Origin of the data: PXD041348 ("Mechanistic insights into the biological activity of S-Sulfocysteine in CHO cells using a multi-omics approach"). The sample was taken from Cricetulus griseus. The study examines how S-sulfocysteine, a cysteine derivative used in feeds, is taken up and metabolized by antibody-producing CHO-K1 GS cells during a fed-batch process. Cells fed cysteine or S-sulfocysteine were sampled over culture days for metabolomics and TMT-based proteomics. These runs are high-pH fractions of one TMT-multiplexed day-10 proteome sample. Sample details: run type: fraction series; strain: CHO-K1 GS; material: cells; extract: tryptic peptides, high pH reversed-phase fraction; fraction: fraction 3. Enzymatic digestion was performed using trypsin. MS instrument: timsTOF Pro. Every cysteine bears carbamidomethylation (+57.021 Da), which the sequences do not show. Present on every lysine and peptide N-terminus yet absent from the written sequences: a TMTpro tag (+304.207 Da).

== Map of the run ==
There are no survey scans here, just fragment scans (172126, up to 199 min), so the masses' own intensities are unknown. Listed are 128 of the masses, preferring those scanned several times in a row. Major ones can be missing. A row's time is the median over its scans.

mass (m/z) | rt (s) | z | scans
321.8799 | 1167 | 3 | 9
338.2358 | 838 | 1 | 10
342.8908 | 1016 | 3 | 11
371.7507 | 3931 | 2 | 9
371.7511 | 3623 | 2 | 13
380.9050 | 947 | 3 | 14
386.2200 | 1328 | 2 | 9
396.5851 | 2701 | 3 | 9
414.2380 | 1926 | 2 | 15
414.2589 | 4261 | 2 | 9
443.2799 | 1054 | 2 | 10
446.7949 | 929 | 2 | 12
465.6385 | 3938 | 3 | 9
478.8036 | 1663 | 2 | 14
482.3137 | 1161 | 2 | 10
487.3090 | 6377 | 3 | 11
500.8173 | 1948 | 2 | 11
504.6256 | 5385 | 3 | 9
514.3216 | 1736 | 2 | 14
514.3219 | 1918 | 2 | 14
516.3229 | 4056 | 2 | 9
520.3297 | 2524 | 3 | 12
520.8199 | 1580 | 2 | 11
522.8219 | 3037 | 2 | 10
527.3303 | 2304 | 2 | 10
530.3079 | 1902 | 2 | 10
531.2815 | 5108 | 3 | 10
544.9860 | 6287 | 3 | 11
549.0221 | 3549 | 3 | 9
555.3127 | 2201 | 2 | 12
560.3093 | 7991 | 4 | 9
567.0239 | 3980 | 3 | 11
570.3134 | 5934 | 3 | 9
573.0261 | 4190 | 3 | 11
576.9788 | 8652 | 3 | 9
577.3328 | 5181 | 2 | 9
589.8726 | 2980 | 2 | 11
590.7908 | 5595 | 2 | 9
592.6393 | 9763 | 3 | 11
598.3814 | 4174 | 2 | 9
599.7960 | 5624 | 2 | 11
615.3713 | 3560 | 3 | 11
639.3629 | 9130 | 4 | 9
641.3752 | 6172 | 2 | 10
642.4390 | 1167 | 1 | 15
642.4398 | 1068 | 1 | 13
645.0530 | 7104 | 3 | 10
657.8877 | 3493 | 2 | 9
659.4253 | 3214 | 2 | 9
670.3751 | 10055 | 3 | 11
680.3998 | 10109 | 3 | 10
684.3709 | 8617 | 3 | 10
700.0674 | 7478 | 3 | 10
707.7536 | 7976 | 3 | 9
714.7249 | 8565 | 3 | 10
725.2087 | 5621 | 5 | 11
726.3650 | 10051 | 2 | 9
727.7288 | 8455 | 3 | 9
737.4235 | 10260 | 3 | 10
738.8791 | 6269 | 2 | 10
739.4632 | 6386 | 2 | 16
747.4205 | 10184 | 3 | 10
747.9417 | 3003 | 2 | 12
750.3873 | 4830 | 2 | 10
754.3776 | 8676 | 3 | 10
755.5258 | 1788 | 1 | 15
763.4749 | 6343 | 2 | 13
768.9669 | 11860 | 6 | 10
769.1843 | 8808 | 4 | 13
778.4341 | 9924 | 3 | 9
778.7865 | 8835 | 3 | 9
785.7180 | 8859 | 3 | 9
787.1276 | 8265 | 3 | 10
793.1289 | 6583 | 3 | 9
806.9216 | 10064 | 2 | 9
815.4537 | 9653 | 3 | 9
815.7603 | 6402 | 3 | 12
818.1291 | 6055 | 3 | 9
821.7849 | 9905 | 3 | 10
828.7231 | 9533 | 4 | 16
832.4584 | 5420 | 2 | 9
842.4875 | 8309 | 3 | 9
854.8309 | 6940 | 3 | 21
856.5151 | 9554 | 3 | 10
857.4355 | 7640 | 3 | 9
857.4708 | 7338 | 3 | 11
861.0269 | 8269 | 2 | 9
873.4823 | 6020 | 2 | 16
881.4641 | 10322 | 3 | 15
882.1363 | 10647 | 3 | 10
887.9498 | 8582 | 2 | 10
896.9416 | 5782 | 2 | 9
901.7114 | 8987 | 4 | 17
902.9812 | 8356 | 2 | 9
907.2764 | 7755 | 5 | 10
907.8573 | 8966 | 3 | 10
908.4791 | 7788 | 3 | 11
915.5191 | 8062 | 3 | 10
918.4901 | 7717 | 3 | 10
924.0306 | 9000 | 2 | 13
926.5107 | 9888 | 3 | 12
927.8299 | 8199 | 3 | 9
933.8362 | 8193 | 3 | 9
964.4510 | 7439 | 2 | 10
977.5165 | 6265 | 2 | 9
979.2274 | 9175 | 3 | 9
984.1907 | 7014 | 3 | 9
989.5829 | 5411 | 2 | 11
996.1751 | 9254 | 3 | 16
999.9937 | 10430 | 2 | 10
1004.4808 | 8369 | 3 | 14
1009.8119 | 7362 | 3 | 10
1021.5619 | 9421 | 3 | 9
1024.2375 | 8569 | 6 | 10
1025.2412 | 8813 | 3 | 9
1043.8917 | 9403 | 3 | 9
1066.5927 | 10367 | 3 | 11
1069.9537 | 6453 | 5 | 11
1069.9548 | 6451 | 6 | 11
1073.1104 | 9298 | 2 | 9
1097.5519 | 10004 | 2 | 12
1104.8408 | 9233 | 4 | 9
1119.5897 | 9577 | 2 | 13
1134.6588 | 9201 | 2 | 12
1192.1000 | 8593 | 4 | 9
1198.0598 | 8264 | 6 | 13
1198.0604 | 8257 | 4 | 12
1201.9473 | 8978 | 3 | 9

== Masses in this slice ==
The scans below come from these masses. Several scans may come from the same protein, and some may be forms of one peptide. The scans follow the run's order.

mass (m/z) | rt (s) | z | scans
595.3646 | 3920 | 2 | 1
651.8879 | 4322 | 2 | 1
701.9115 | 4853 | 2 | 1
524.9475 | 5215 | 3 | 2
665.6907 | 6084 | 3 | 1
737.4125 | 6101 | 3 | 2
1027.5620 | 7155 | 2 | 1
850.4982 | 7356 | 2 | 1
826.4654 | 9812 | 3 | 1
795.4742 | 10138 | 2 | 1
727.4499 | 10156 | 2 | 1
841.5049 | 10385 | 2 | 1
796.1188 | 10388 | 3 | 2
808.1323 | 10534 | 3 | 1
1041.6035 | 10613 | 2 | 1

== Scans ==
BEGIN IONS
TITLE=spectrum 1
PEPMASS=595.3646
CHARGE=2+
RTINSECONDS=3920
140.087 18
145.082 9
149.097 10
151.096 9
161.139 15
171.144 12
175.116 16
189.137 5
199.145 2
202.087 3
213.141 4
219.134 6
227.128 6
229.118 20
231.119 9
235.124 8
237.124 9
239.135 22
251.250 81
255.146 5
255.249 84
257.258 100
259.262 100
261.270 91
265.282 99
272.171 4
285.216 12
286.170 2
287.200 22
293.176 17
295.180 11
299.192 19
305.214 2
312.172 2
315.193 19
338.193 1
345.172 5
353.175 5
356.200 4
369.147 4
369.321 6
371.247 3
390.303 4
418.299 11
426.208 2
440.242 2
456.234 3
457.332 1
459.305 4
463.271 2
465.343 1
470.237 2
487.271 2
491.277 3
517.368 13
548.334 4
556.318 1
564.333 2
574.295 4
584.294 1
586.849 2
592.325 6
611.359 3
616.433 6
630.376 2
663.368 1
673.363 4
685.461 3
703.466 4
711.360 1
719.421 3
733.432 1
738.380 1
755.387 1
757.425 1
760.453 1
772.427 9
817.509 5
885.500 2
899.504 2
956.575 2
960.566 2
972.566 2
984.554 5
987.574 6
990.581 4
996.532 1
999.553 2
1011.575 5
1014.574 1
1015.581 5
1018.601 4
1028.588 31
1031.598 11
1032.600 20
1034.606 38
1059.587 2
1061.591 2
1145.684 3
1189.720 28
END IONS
Leading candidate: IVVSNTPR
Certainty: good, 90%
Source protein: Translational activator GCN1-like protein (H671_4g13390, A0A061I4X0)
Fragment matches:
  175.12 y1
  272.17 y2
  574.30 y5
  673.36 y6
  772.43 y7
  418.30 b1
  517.37 b2
  616.43 b3
  703.47 b4
  817.51 b5
  255.15 y2-NH3
  470.24 y4-NH3
  685.46 b4-H2O
  390.30 a1
  586.85 prec-NH3(2+)
  1189.72 prec
  305.21 cleaved tag

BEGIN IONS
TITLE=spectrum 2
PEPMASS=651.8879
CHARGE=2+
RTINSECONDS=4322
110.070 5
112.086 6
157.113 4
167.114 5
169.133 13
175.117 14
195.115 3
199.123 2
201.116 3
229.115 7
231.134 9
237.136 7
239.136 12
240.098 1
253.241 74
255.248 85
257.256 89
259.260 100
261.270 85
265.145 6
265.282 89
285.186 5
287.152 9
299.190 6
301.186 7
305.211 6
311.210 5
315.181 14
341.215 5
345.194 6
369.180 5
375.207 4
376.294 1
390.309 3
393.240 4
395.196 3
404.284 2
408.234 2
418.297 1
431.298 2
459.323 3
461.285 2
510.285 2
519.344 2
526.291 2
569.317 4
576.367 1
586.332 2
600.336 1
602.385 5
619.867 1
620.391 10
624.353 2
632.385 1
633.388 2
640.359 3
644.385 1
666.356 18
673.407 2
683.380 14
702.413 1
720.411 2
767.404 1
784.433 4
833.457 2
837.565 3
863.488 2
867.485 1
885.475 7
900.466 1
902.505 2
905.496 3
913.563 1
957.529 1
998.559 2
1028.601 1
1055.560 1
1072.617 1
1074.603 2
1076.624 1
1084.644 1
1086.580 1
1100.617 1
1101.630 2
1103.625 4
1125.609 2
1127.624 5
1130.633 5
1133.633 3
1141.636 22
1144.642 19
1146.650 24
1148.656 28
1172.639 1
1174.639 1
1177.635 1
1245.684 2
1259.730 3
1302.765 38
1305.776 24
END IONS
Leading candidate: LTTPPVNTR
Certainty: good, 90%
Source protein: Translational activator GCN1-like protein (H671_4g13390, A0A061I4X0)
Fragment matches:
  175.12 y1
  586.33 y5
  683.38 y6
  784.43 y7
  885.48 y8
  418.30 b1
  519.34 b2
  620.39 b3
  913.56 b6
  666.36 y6-NH3
  767.40 y7-NH3
  602.39 b3-H2O
  1302.77 prec
  112.09 Imm-R-NH3
  305.21 cleaved tag

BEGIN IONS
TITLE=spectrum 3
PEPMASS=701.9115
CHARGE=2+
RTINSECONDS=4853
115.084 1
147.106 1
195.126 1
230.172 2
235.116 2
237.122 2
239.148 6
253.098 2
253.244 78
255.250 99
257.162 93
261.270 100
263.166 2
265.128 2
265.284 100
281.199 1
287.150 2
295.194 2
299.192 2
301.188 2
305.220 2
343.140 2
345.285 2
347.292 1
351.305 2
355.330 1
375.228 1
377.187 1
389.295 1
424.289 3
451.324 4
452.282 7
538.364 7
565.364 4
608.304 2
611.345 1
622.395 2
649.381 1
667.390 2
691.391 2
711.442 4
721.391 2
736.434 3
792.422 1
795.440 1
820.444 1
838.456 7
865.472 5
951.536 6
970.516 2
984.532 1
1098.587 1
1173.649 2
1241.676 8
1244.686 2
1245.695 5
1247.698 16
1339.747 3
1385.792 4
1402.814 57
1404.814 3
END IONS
Leading candidate: FIGNESK
Certainty: good, 90%
Source protein: Translational activator GCN1-like protein (H671_4g13390, A0A061I4X0)
Fragment matches:
  451.32 y1
  667.39 y3
  838.46 y5
  951.54 y6
  452.28 b1
  565.36 b2
  622.40 b3
  736.43 b4
  865.47 b5
  649.38 y3-H2O
  820.44 y5-H2O
  424.29 a1
  1402.81 prec

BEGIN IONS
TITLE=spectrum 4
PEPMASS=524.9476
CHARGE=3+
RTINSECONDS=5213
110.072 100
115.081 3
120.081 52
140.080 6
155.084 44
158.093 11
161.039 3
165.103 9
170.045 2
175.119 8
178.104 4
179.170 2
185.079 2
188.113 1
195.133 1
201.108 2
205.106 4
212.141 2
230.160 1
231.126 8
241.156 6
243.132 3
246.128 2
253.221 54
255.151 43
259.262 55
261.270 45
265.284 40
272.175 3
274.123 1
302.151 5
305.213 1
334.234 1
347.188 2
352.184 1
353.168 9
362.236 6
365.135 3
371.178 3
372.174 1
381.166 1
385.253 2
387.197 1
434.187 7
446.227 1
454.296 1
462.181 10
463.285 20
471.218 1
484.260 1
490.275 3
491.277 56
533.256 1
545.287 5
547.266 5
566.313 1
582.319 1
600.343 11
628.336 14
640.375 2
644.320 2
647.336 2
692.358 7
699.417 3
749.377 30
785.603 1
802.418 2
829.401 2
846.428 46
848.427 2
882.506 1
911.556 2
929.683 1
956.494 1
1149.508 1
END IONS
Leading candidate: GEHVPGFCLPR
Certainty: firm, 99%
Source protein: Translational activator GCN1-like protein (H671_4g13390, A0A061I4X0)
Fragment matches:
  175.12 y1
  272.18 y2
  385.25 y3
  545.29 y4
  692.36 y5
  749.38 y6
  846.43 y7
  362.24 b1
  491.28 b2
  628.34 b3
  158.09 y1-NH3
  829.40 y7-NH3
  463.29 a2
  600.34 a3
  246.13 CL-CO internal
  274.12 CL internal
  302.15 PGF internal
  371.18 CLP internal
  462.18 PGFC internal
  110.07 Imm-H
  120.08 Imm-F
  305.21 cleaved tag

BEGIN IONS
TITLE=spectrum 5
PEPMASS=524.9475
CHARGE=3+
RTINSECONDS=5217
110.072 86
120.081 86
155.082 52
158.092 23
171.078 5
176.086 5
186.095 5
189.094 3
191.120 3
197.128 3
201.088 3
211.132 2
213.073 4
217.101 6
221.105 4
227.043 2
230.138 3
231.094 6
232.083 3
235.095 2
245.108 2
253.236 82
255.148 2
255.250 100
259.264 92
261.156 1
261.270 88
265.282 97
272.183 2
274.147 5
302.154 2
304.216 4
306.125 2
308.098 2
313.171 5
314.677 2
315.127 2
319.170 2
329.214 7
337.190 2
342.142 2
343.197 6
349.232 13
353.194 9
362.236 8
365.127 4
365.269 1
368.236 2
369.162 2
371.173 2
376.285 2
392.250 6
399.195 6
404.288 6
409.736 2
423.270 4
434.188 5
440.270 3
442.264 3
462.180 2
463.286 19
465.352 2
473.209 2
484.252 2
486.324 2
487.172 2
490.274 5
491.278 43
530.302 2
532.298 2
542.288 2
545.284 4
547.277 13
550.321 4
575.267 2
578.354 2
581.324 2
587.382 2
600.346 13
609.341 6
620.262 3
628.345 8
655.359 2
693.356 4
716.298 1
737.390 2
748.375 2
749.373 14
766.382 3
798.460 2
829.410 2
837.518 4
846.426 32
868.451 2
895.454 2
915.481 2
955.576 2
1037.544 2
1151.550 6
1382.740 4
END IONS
The same precursor as scan 4 and at about the same time. The peaks in common include scan 4's b1, b2, b3, y4, y6 and y7.
Leading candidate: GEHVPGFCLPR
Certainty: good, 95%
Source protein: Translational activator GCN1-like protein (H671_4g13390, A0A061I4X0)
Fragment matches:
  545.28 y4
  749.37 y6
  846.43 y7
  362.24 b1
  491.28 b2
  628.35 b3
  314.68 b3(2+)
  158.09 y1-NH3
  255.15 y2-NH3
  368.24 y3-NH3
  829.41 y7-NH3
  463.29 a2
  600.35 a3
  365.13 GFC internal
  371.17 CLP internal
  462.18 PGFC internal
  575.27 PGFCL internal
  110.07 Imm-H
  120.08 Imm-F

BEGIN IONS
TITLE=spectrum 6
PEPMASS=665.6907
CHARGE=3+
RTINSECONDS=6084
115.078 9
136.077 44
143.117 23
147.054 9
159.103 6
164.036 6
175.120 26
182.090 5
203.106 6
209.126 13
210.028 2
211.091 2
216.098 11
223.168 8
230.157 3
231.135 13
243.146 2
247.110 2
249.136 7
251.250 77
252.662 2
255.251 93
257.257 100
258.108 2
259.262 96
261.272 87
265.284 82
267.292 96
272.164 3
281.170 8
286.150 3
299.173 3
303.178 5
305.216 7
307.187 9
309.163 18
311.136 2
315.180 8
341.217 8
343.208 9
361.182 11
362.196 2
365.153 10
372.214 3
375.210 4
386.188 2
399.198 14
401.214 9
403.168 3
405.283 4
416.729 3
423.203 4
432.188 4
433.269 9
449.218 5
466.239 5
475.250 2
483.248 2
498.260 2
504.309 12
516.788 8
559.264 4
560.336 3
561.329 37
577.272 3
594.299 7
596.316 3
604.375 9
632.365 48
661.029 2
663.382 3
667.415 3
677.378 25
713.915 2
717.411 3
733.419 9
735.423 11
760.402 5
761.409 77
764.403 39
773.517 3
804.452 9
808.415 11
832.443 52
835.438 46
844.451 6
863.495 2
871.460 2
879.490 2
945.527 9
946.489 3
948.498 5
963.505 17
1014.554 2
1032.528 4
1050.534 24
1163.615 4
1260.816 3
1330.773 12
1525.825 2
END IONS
Leading candidate: QAGAEALSQAVAQYQR
Certainty: firm, 99%
Source protein: Translational activator GCN1-like protein (H671_4g13390, A0A061I4X0)
Fragment matches:
  175.12 y1
  303.18 y2
  466.24 y3
  594.30 y4
  764.40 y6
  835.44 y7
  963.51 y8
  1050.53 y9
  1163.62 y10
  433.27 b1
  504.31 b2
  561.33 b3
  632.37 b4
  761.41 b5
  832.44 b6
  945.53 b7
  286.15 y2-NH3
  449.22 y3-NH3
  577.27 y4-NH3
  1032.53 y9-H2O
  1014.55 b8-H2O
  405.28 a1
  604.38 a4
  733.42 a5
  804.45 a6
  258.11 GAE internal
  299.17 QAV internal
  136.08 Imm-Y
  305.22 cleaved tag

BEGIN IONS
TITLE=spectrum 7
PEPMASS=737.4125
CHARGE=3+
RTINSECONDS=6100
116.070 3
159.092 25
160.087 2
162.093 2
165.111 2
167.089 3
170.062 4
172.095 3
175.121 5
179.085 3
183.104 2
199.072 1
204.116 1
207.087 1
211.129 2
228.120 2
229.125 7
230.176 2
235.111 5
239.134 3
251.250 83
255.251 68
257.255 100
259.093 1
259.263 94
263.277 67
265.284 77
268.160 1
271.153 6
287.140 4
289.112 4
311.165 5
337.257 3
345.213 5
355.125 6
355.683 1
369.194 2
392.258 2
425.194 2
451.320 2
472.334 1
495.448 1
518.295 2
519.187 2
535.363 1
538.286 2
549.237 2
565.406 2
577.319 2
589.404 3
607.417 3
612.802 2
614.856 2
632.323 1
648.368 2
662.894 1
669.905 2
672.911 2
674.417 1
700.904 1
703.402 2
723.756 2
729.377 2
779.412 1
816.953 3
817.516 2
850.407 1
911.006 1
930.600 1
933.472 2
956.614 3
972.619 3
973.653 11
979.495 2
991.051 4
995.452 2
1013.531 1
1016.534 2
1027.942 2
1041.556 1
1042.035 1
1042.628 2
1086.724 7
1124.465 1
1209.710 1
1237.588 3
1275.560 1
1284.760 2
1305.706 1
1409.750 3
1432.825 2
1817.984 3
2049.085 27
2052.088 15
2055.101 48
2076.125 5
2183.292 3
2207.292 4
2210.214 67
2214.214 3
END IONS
Leading candidate: SWCQEELPVAVKR
Certainty: good, 90%
Source protein: Translational activator GCN1-like protein (H671_4g13390, A0A061I4X0)
Fragment matches:
  175.12 y1
  607.42 y2
  973.65 y6
  1086.72 y7
  672.91 y9(2+)
  816.95 y11(2+)
  995.45 b5
  1237.59 b7
  956.61 y6-NH3
  535.36 y7-NH3(2+)
  2210.21 prec
  159.09 Imm-W

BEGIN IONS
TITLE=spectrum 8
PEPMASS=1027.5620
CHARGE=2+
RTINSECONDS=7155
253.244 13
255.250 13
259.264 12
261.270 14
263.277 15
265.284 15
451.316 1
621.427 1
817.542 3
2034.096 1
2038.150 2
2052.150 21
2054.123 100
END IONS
Leading candidate: SWCQEELPVAVK
Certainty: good, 90%
Source protein: Translational activator GCN1-like protein (H671_4g13390, A0A061I4X0)
Fragment matches:
  451.32 y1
  621.43 y3
  817.54 y5
  2054.12 prec

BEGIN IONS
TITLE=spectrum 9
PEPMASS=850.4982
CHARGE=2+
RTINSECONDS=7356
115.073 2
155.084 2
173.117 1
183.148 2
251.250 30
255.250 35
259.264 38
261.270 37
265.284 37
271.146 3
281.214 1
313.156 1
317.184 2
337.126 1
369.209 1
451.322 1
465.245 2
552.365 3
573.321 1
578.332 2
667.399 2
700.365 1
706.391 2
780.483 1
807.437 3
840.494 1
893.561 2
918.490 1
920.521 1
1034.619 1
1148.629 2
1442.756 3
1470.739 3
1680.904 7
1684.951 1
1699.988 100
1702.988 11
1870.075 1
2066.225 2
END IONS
Leading candidate: CLQTLLDTK
Certainty: good, 90%
Source protein: Translational activator GCN1-like protein (H671_4g13390, A0A061I4X0)
Fragment matches:
  451.32 y1
  552.37 y2
  667.40 y3
  780.48 y4
  893.56 y5
  465.25 b1
  578.33 b2
  706.39 b3
  807.44 b4
  920.52 b5
  1148.63 b7
  1699.99 prec

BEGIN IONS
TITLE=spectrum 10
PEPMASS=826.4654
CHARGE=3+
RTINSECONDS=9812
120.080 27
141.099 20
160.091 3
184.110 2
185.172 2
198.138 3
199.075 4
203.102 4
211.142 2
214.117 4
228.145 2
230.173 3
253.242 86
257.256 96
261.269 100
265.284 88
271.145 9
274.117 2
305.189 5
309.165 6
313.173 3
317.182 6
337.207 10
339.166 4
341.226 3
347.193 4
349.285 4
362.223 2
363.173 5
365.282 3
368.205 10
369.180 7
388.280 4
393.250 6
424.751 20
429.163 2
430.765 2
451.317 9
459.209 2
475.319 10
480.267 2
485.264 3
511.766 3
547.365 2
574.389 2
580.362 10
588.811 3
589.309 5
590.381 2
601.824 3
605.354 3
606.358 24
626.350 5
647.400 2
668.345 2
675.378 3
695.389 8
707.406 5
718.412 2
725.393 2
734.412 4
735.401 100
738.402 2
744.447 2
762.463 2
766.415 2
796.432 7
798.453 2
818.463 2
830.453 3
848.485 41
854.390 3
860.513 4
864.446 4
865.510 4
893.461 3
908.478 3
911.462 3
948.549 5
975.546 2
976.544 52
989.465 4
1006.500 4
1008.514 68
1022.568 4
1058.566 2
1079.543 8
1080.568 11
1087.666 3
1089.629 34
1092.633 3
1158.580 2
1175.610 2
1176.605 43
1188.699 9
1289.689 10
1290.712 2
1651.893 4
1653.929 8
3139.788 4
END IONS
Leading candidate: GLMELQLVLPAPDTDEK
Certainty: firm, 99%
Source protein: Translational activator GCN1-like protein (H671_4g13390, A0A061I4X0)
Fragment matches:
  451.32 y1
  580.36 y2
  695.39 y3
  796.43 y4
  911.46 y5
  1008.51 y6
  1079.54 y7
  1176.61 y8
  588.81 y8(2+)
  1289.69 y9
  475.32 b2
  606.36 b3
  735.40 b4
  848.49 b5
  976.54 b6
  1089.63 b7
  1188.70 b8
  707.41 a4
  948.55 a6
  429.16 PDTD internal

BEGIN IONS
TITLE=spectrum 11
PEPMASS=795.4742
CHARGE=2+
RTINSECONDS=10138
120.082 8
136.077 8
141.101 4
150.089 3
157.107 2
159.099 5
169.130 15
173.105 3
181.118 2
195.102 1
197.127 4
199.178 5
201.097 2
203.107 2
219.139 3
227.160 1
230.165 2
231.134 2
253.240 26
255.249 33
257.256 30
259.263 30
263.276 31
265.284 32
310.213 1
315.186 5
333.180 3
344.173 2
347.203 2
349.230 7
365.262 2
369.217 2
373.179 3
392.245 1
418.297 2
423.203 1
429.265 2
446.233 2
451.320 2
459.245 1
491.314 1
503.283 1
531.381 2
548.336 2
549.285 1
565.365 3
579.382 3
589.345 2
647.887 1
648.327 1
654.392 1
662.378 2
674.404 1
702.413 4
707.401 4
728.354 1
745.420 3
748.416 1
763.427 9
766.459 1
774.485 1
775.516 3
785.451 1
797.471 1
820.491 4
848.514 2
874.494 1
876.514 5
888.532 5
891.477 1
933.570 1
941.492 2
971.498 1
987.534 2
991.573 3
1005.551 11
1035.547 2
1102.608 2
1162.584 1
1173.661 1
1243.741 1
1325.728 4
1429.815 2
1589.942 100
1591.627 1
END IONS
Leading candidate: IIIEDLLEATR
Certainty: good, 90%
Source protein: Translational activator GCN1-like protein (H671_4g13390, A0A061I4X0)
Fragment matches:
  347.20 y3
  702.41 y6
  418.30 b1
  531.38 b2
  888.53 b5
  1243.74 b8
  157.11 y1-H2O
  1589.94 prec

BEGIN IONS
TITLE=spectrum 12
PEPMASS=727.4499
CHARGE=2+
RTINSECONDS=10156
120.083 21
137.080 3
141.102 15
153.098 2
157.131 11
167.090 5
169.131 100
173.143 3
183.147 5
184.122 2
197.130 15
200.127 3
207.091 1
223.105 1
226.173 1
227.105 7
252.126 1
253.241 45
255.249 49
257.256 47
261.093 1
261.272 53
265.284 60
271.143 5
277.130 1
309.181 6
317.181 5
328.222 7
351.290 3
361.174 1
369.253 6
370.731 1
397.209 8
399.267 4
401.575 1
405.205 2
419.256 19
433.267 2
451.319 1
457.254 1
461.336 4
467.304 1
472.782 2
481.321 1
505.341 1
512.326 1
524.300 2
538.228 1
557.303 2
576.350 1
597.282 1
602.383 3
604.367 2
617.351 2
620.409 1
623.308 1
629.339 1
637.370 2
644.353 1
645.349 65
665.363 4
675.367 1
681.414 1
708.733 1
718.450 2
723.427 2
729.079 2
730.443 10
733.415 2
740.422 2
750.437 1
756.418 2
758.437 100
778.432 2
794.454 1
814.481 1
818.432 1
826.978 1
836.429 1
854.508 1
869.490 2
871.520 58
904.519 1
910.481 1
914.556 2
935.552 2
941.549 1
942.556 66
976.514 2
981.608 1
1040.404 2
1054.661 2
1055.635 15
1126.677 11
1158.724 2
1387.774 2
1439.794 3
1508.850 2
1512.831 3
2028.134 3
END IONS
Leading candidate: NPEILAIAPVL
Certainty: firm, 99%
Source protein: Translational activator GCN1-like protein (H671_4g13390, A0A061I4X0)
Fragment matches:
  328.22 y3
  419.26 b1
  645.35 b3
  758.44 b4
  871.52 b5
  942.56 b6
  1055.64 b7
  1126.68 b8
  740.42 b4-H2O
  617.35 a3
  730.44 a4
  914.56 a6
  718.45 prec-H2O(2+)

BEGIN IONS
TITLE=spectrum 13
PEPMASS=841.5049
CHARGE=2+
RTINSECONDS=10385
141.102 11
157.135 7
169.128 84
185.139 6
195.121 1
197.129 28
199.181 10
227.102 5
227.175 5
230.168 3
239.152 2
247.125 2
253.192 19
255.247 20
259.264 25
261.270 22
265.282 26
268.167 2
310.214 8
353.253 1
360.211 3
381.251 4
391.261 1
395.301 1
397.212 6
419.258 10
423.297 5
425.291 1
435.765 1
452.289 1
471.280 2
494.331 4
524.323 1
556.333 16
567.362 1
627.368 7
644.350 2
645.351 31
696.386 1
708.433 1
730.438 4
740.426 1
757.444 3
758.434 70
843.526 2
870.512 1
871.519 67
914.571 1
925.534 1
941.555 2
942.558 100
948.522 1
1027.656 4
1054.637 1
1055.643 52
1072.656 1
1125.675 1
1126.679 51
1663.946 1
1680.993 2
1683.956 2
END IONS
Against scan 12, the neutral mass is about 228.11 Da heavier. Recurring here: scan 12's b1, b3, b4, b5, b6, b7 and b8. Shifted by that mass: that scan's y3 to 556.33 (y5 here).
Leading candidate: NPEILAIAPVLLD
Certainty: firm, 99%
Source protein: Translational activator GCN1-like protein (H671_4g13390, A0A061I4X0)
Fragment matches:
  247.13 y2
  360.21 y3
  556.33 y5
  627.37 y6
  419.26 b1
  645.35 b3
  758.43 b4
  871.52 b5
  942.56 b6
  1055.64 b7
  1126.68 b8
  740.43 b4-H2O
  925.53 b6-NH3
  391.26 a1
  730.44 a4
  843.53 a5
  197.13 PV internal
  199.18 IL-CO internal
  227.10 PE internal
  227.18 IL internal
  268.17 APV internal
  310.21 PVL internal
  381.25 IAPV internal
  423.30 PVLL internal

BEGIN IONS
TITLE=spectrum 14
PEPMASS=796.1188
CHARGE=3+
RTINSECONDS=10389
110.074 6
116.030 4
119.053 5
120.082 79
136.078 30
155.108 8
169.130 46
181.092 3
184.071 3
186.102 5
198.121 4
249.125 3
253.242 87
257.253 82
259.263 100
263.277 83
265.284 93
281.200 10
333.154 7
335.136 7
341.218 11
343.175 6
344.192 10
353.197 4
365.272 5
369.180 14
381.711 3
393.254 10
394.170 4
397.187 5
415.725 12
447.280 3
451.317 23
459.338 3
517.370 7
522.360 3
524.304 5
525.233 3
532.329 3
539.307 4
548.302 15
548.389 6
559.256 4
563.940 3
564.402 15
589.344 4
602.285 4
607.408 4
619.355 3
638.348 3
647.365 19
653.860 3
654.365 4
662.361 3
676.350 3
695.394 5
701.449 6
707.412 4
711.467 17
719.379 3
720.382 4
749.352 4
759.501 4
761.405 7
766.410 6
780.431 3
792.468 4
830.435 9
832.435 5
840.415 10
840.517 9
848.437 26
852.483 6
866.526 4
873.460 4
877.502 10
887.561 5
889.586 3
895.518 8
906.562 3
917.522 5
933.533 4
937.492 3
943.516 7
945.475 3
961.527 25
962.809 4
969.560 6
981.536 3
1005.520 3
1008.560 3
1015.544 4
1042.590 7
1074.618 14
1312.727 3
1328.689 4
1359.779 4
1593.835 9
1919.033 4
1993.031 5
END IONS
Leading candidate: ENVNSLLPVFEEFLK
Certainty: firm, 99%
Source protein: Translational activator GCN1-like protein (H671_4g13390, A0A061I4X0)
Fragment matches:
  451.32 y1
  564.40 y2
  711.47 y3
  840.52 y4
  969.56 y5
  1312.73 y8
  548.30 b2
  647.37 b3
  761.41 b4
  848.44 b5
  961.53 b6
  1074.62 b7
  830.44 b5-H2O
  943.52 b6-H2O
  1919.03 b14-NH3
  933.53 a6
  749.35 PVFEEF internal
  120.08 Imm-F

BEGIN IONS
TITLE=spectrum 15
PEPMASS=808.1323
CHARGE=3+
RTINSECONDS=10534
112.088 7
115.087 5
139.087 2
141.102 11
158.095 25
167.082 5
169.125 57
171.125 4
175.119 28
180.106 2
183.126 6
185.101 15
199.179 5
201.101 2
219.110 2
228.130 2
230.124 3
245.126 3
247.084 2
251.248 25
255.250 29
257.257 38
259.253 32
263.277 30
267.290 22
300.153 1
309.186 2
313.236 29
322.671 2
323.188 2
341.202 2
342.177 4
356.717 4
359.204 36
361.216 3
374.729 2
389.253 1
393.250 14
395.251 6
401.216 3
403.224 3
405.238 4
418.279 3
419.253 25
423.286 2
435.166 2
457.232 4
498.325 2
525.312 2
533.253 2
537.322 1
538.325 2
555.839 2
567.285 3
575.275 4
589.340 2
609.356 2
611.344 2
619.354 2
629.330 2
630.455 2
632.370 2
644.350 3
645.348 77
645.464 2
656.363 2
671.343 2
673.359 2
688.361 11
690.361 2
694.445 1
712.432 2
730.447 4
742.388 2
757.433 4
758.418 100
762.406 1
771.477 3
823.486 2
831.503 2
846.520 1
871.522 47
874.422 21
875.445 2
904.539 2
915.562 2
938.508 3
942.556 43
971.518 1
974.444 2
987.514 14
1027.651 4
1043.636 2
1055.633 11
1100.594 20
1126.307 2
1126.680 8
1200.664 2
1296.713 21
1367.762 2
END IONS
Compared with scan 13, the neutral mass is about 740.38 Da heavier. Shared peaks include that scan's b1, b3, b5, b6, b7 and b8. Moved by the same mass: that scan's y2 to 987.51 (y9 here), y3 to 1100.59 (y10 here), y5 to 1296.71 (y12 here), y6 to 1367.76 (y13 here).
Leading candidate: NPEILAIAPVLLDALTDPSR
Certainty: firm, 99%
Source protein: Translational activator GCN1-like protein (H671_4g13390, A0A061I4X0)
Fragment matches:
  175.12 y1
  359.20 y3
  180.11 y3(2+)
  575.28 y5
  688.36 y6
  874.42 y8
  987.51 y9
  1100.59 y10
  1296.71 y12
  1367.76 y13
  419.25 b1
  645.35 b3
  871.52 b5
  942.56 b6
  1055.63 b7
  1126.68 b8
  158.10 y1-NH3
  245.13 y2-NH3
  342.18 y3-NH3
  671.34 y6-NH3
  1027.65 a7
  300.15 LDA internal
  538.33 PVLLD internal
  609.36 PVLLDA internal
  112.09 Imm-R-NH3

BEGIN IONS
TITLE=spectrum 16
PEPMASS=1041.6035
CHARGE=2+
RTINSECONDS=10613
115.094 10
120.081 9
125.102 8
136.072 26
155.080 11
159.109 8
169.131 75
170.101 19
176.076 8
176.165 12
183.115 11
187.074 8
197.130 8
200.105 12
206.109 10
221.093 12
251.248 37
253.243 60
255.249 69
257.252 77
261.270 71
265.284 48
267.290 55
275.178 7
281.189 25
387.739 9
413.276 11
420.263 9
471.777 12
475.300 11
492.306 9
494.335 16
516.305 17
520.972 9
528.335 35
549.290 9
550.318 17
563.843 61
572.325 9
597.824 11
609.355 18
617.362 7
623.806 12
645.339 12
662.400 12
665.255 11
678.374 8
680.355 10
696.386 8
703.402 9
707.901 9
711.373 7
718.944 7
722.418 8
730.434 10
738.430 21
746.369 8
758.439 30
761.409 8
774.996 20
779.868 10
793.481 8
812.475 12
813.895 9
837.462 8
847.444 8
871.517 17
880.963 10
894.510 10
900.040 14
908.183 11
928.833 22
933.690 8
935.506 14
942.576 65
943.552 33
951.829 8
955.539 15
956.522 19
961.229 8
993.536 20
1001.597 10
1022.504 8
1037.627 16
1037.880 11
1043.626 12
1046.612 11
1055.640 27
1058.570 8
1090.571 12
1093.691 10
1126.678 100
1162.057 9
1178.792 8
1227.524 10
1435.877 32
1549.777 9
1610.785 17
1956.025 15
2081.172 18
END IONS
Compared with scan 15, this peptide measures about 340.18 Da lighter. Recurring here: scan 15's b5, b6, b7 and b8. Shifted by that mass: that scan's y12 to 956.52 (y9 here).
Leading candidate: NPEILAIAPVLLDALTD
Certainty: fair, 75%
Source protein: Translational activator GCN1-like protein (H671_4g13390, A0A061I4X0), if the peptide is right
Fragment matches:
  956.52 y9
  516.31 b2
  758.44 b4
  871.52 b5
  942.58 b6
  1055.64 b7
  1126.68 b8
  1435.88 b11
  1037.63 b7-H2O
  617.36 a3

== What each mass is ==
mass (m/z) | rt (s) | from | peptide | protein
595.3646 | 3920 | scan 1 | IVVSNTPR | Translational activator GCN1-like protein (A0A061I4X0)
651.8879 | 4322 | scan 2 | LTTPPVNTR | Translational activator GCN1-like protein (A0A061I4X0)
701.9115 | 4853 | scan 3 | FIGNESK | Translational activator GCN1-like protein (A0A061I4X0)
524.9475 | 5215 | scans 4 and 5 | GEHVPGFCLPR | Translational activator GCN1-like protein (A0A061I4X0)
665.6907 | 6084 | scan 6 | QAGAEALSQAVAQYQR | Translational activator GCN1-like protein (A0A061I4X0)
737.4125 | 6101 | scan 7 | SWCQEELPVAVKR | Translational activator GCN1-like protein (A0A061I4X0)
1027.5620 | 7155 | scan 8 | SWCQEELPVAVK | Translational activator GCN1-like protein (A0A061I4X0)
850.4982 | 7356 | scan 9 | CLQTLLDTK | Translational activator GCN1-like protein (A0A061I4X0)
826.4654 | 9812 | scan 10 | GLMELQLVLPAPDTDEK | Translational activator GCN1-like protein (A0A061I4X0)
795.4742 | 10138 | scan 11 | IIIEDLLEATR | Translational activator GCN1-like protein (A0A061I4X0)
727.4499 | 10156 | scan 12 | NPEILAIAPVL | Translational activator GCN1-like protein (A0A061I4X0)
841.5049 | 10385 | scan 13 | NPEILAIAPVLLD | Translational activator GCN1-like protein (A0A061I4X0)
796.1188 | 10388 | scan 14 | ENVNSLLPVFEEFLK | Translational activator GCN1-like protein (A0A061I4X0)
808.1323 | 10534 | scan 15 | NPEILAIAPVLLDALTDPSR | Translational activator GCN1-like protein (A0A061I4X0)
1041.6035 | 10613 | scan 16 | NPEILAIAPVLLDALTD (uncertain) | Translational activator GCN1-like protein (A0A061I4X0), if the peptide is right

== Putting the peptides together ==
- Scans 1, 2, 3, 4, 5, 6, 7, 8, 9, 10, 11, 12, 13, 14 and 15: 14 peptides of Translational activator GCN1-like protein (H671_4g13390, A0A061I4X0). These scans cover residues 1076-1088, 1245-1261, 1317-1332, 1430-1444, 1711-1730, 1735-1743, 1877-1884, 2051-2059, 2118-2128 and 2208-2225 of its 2654 residues. Scan 16 may belong here too.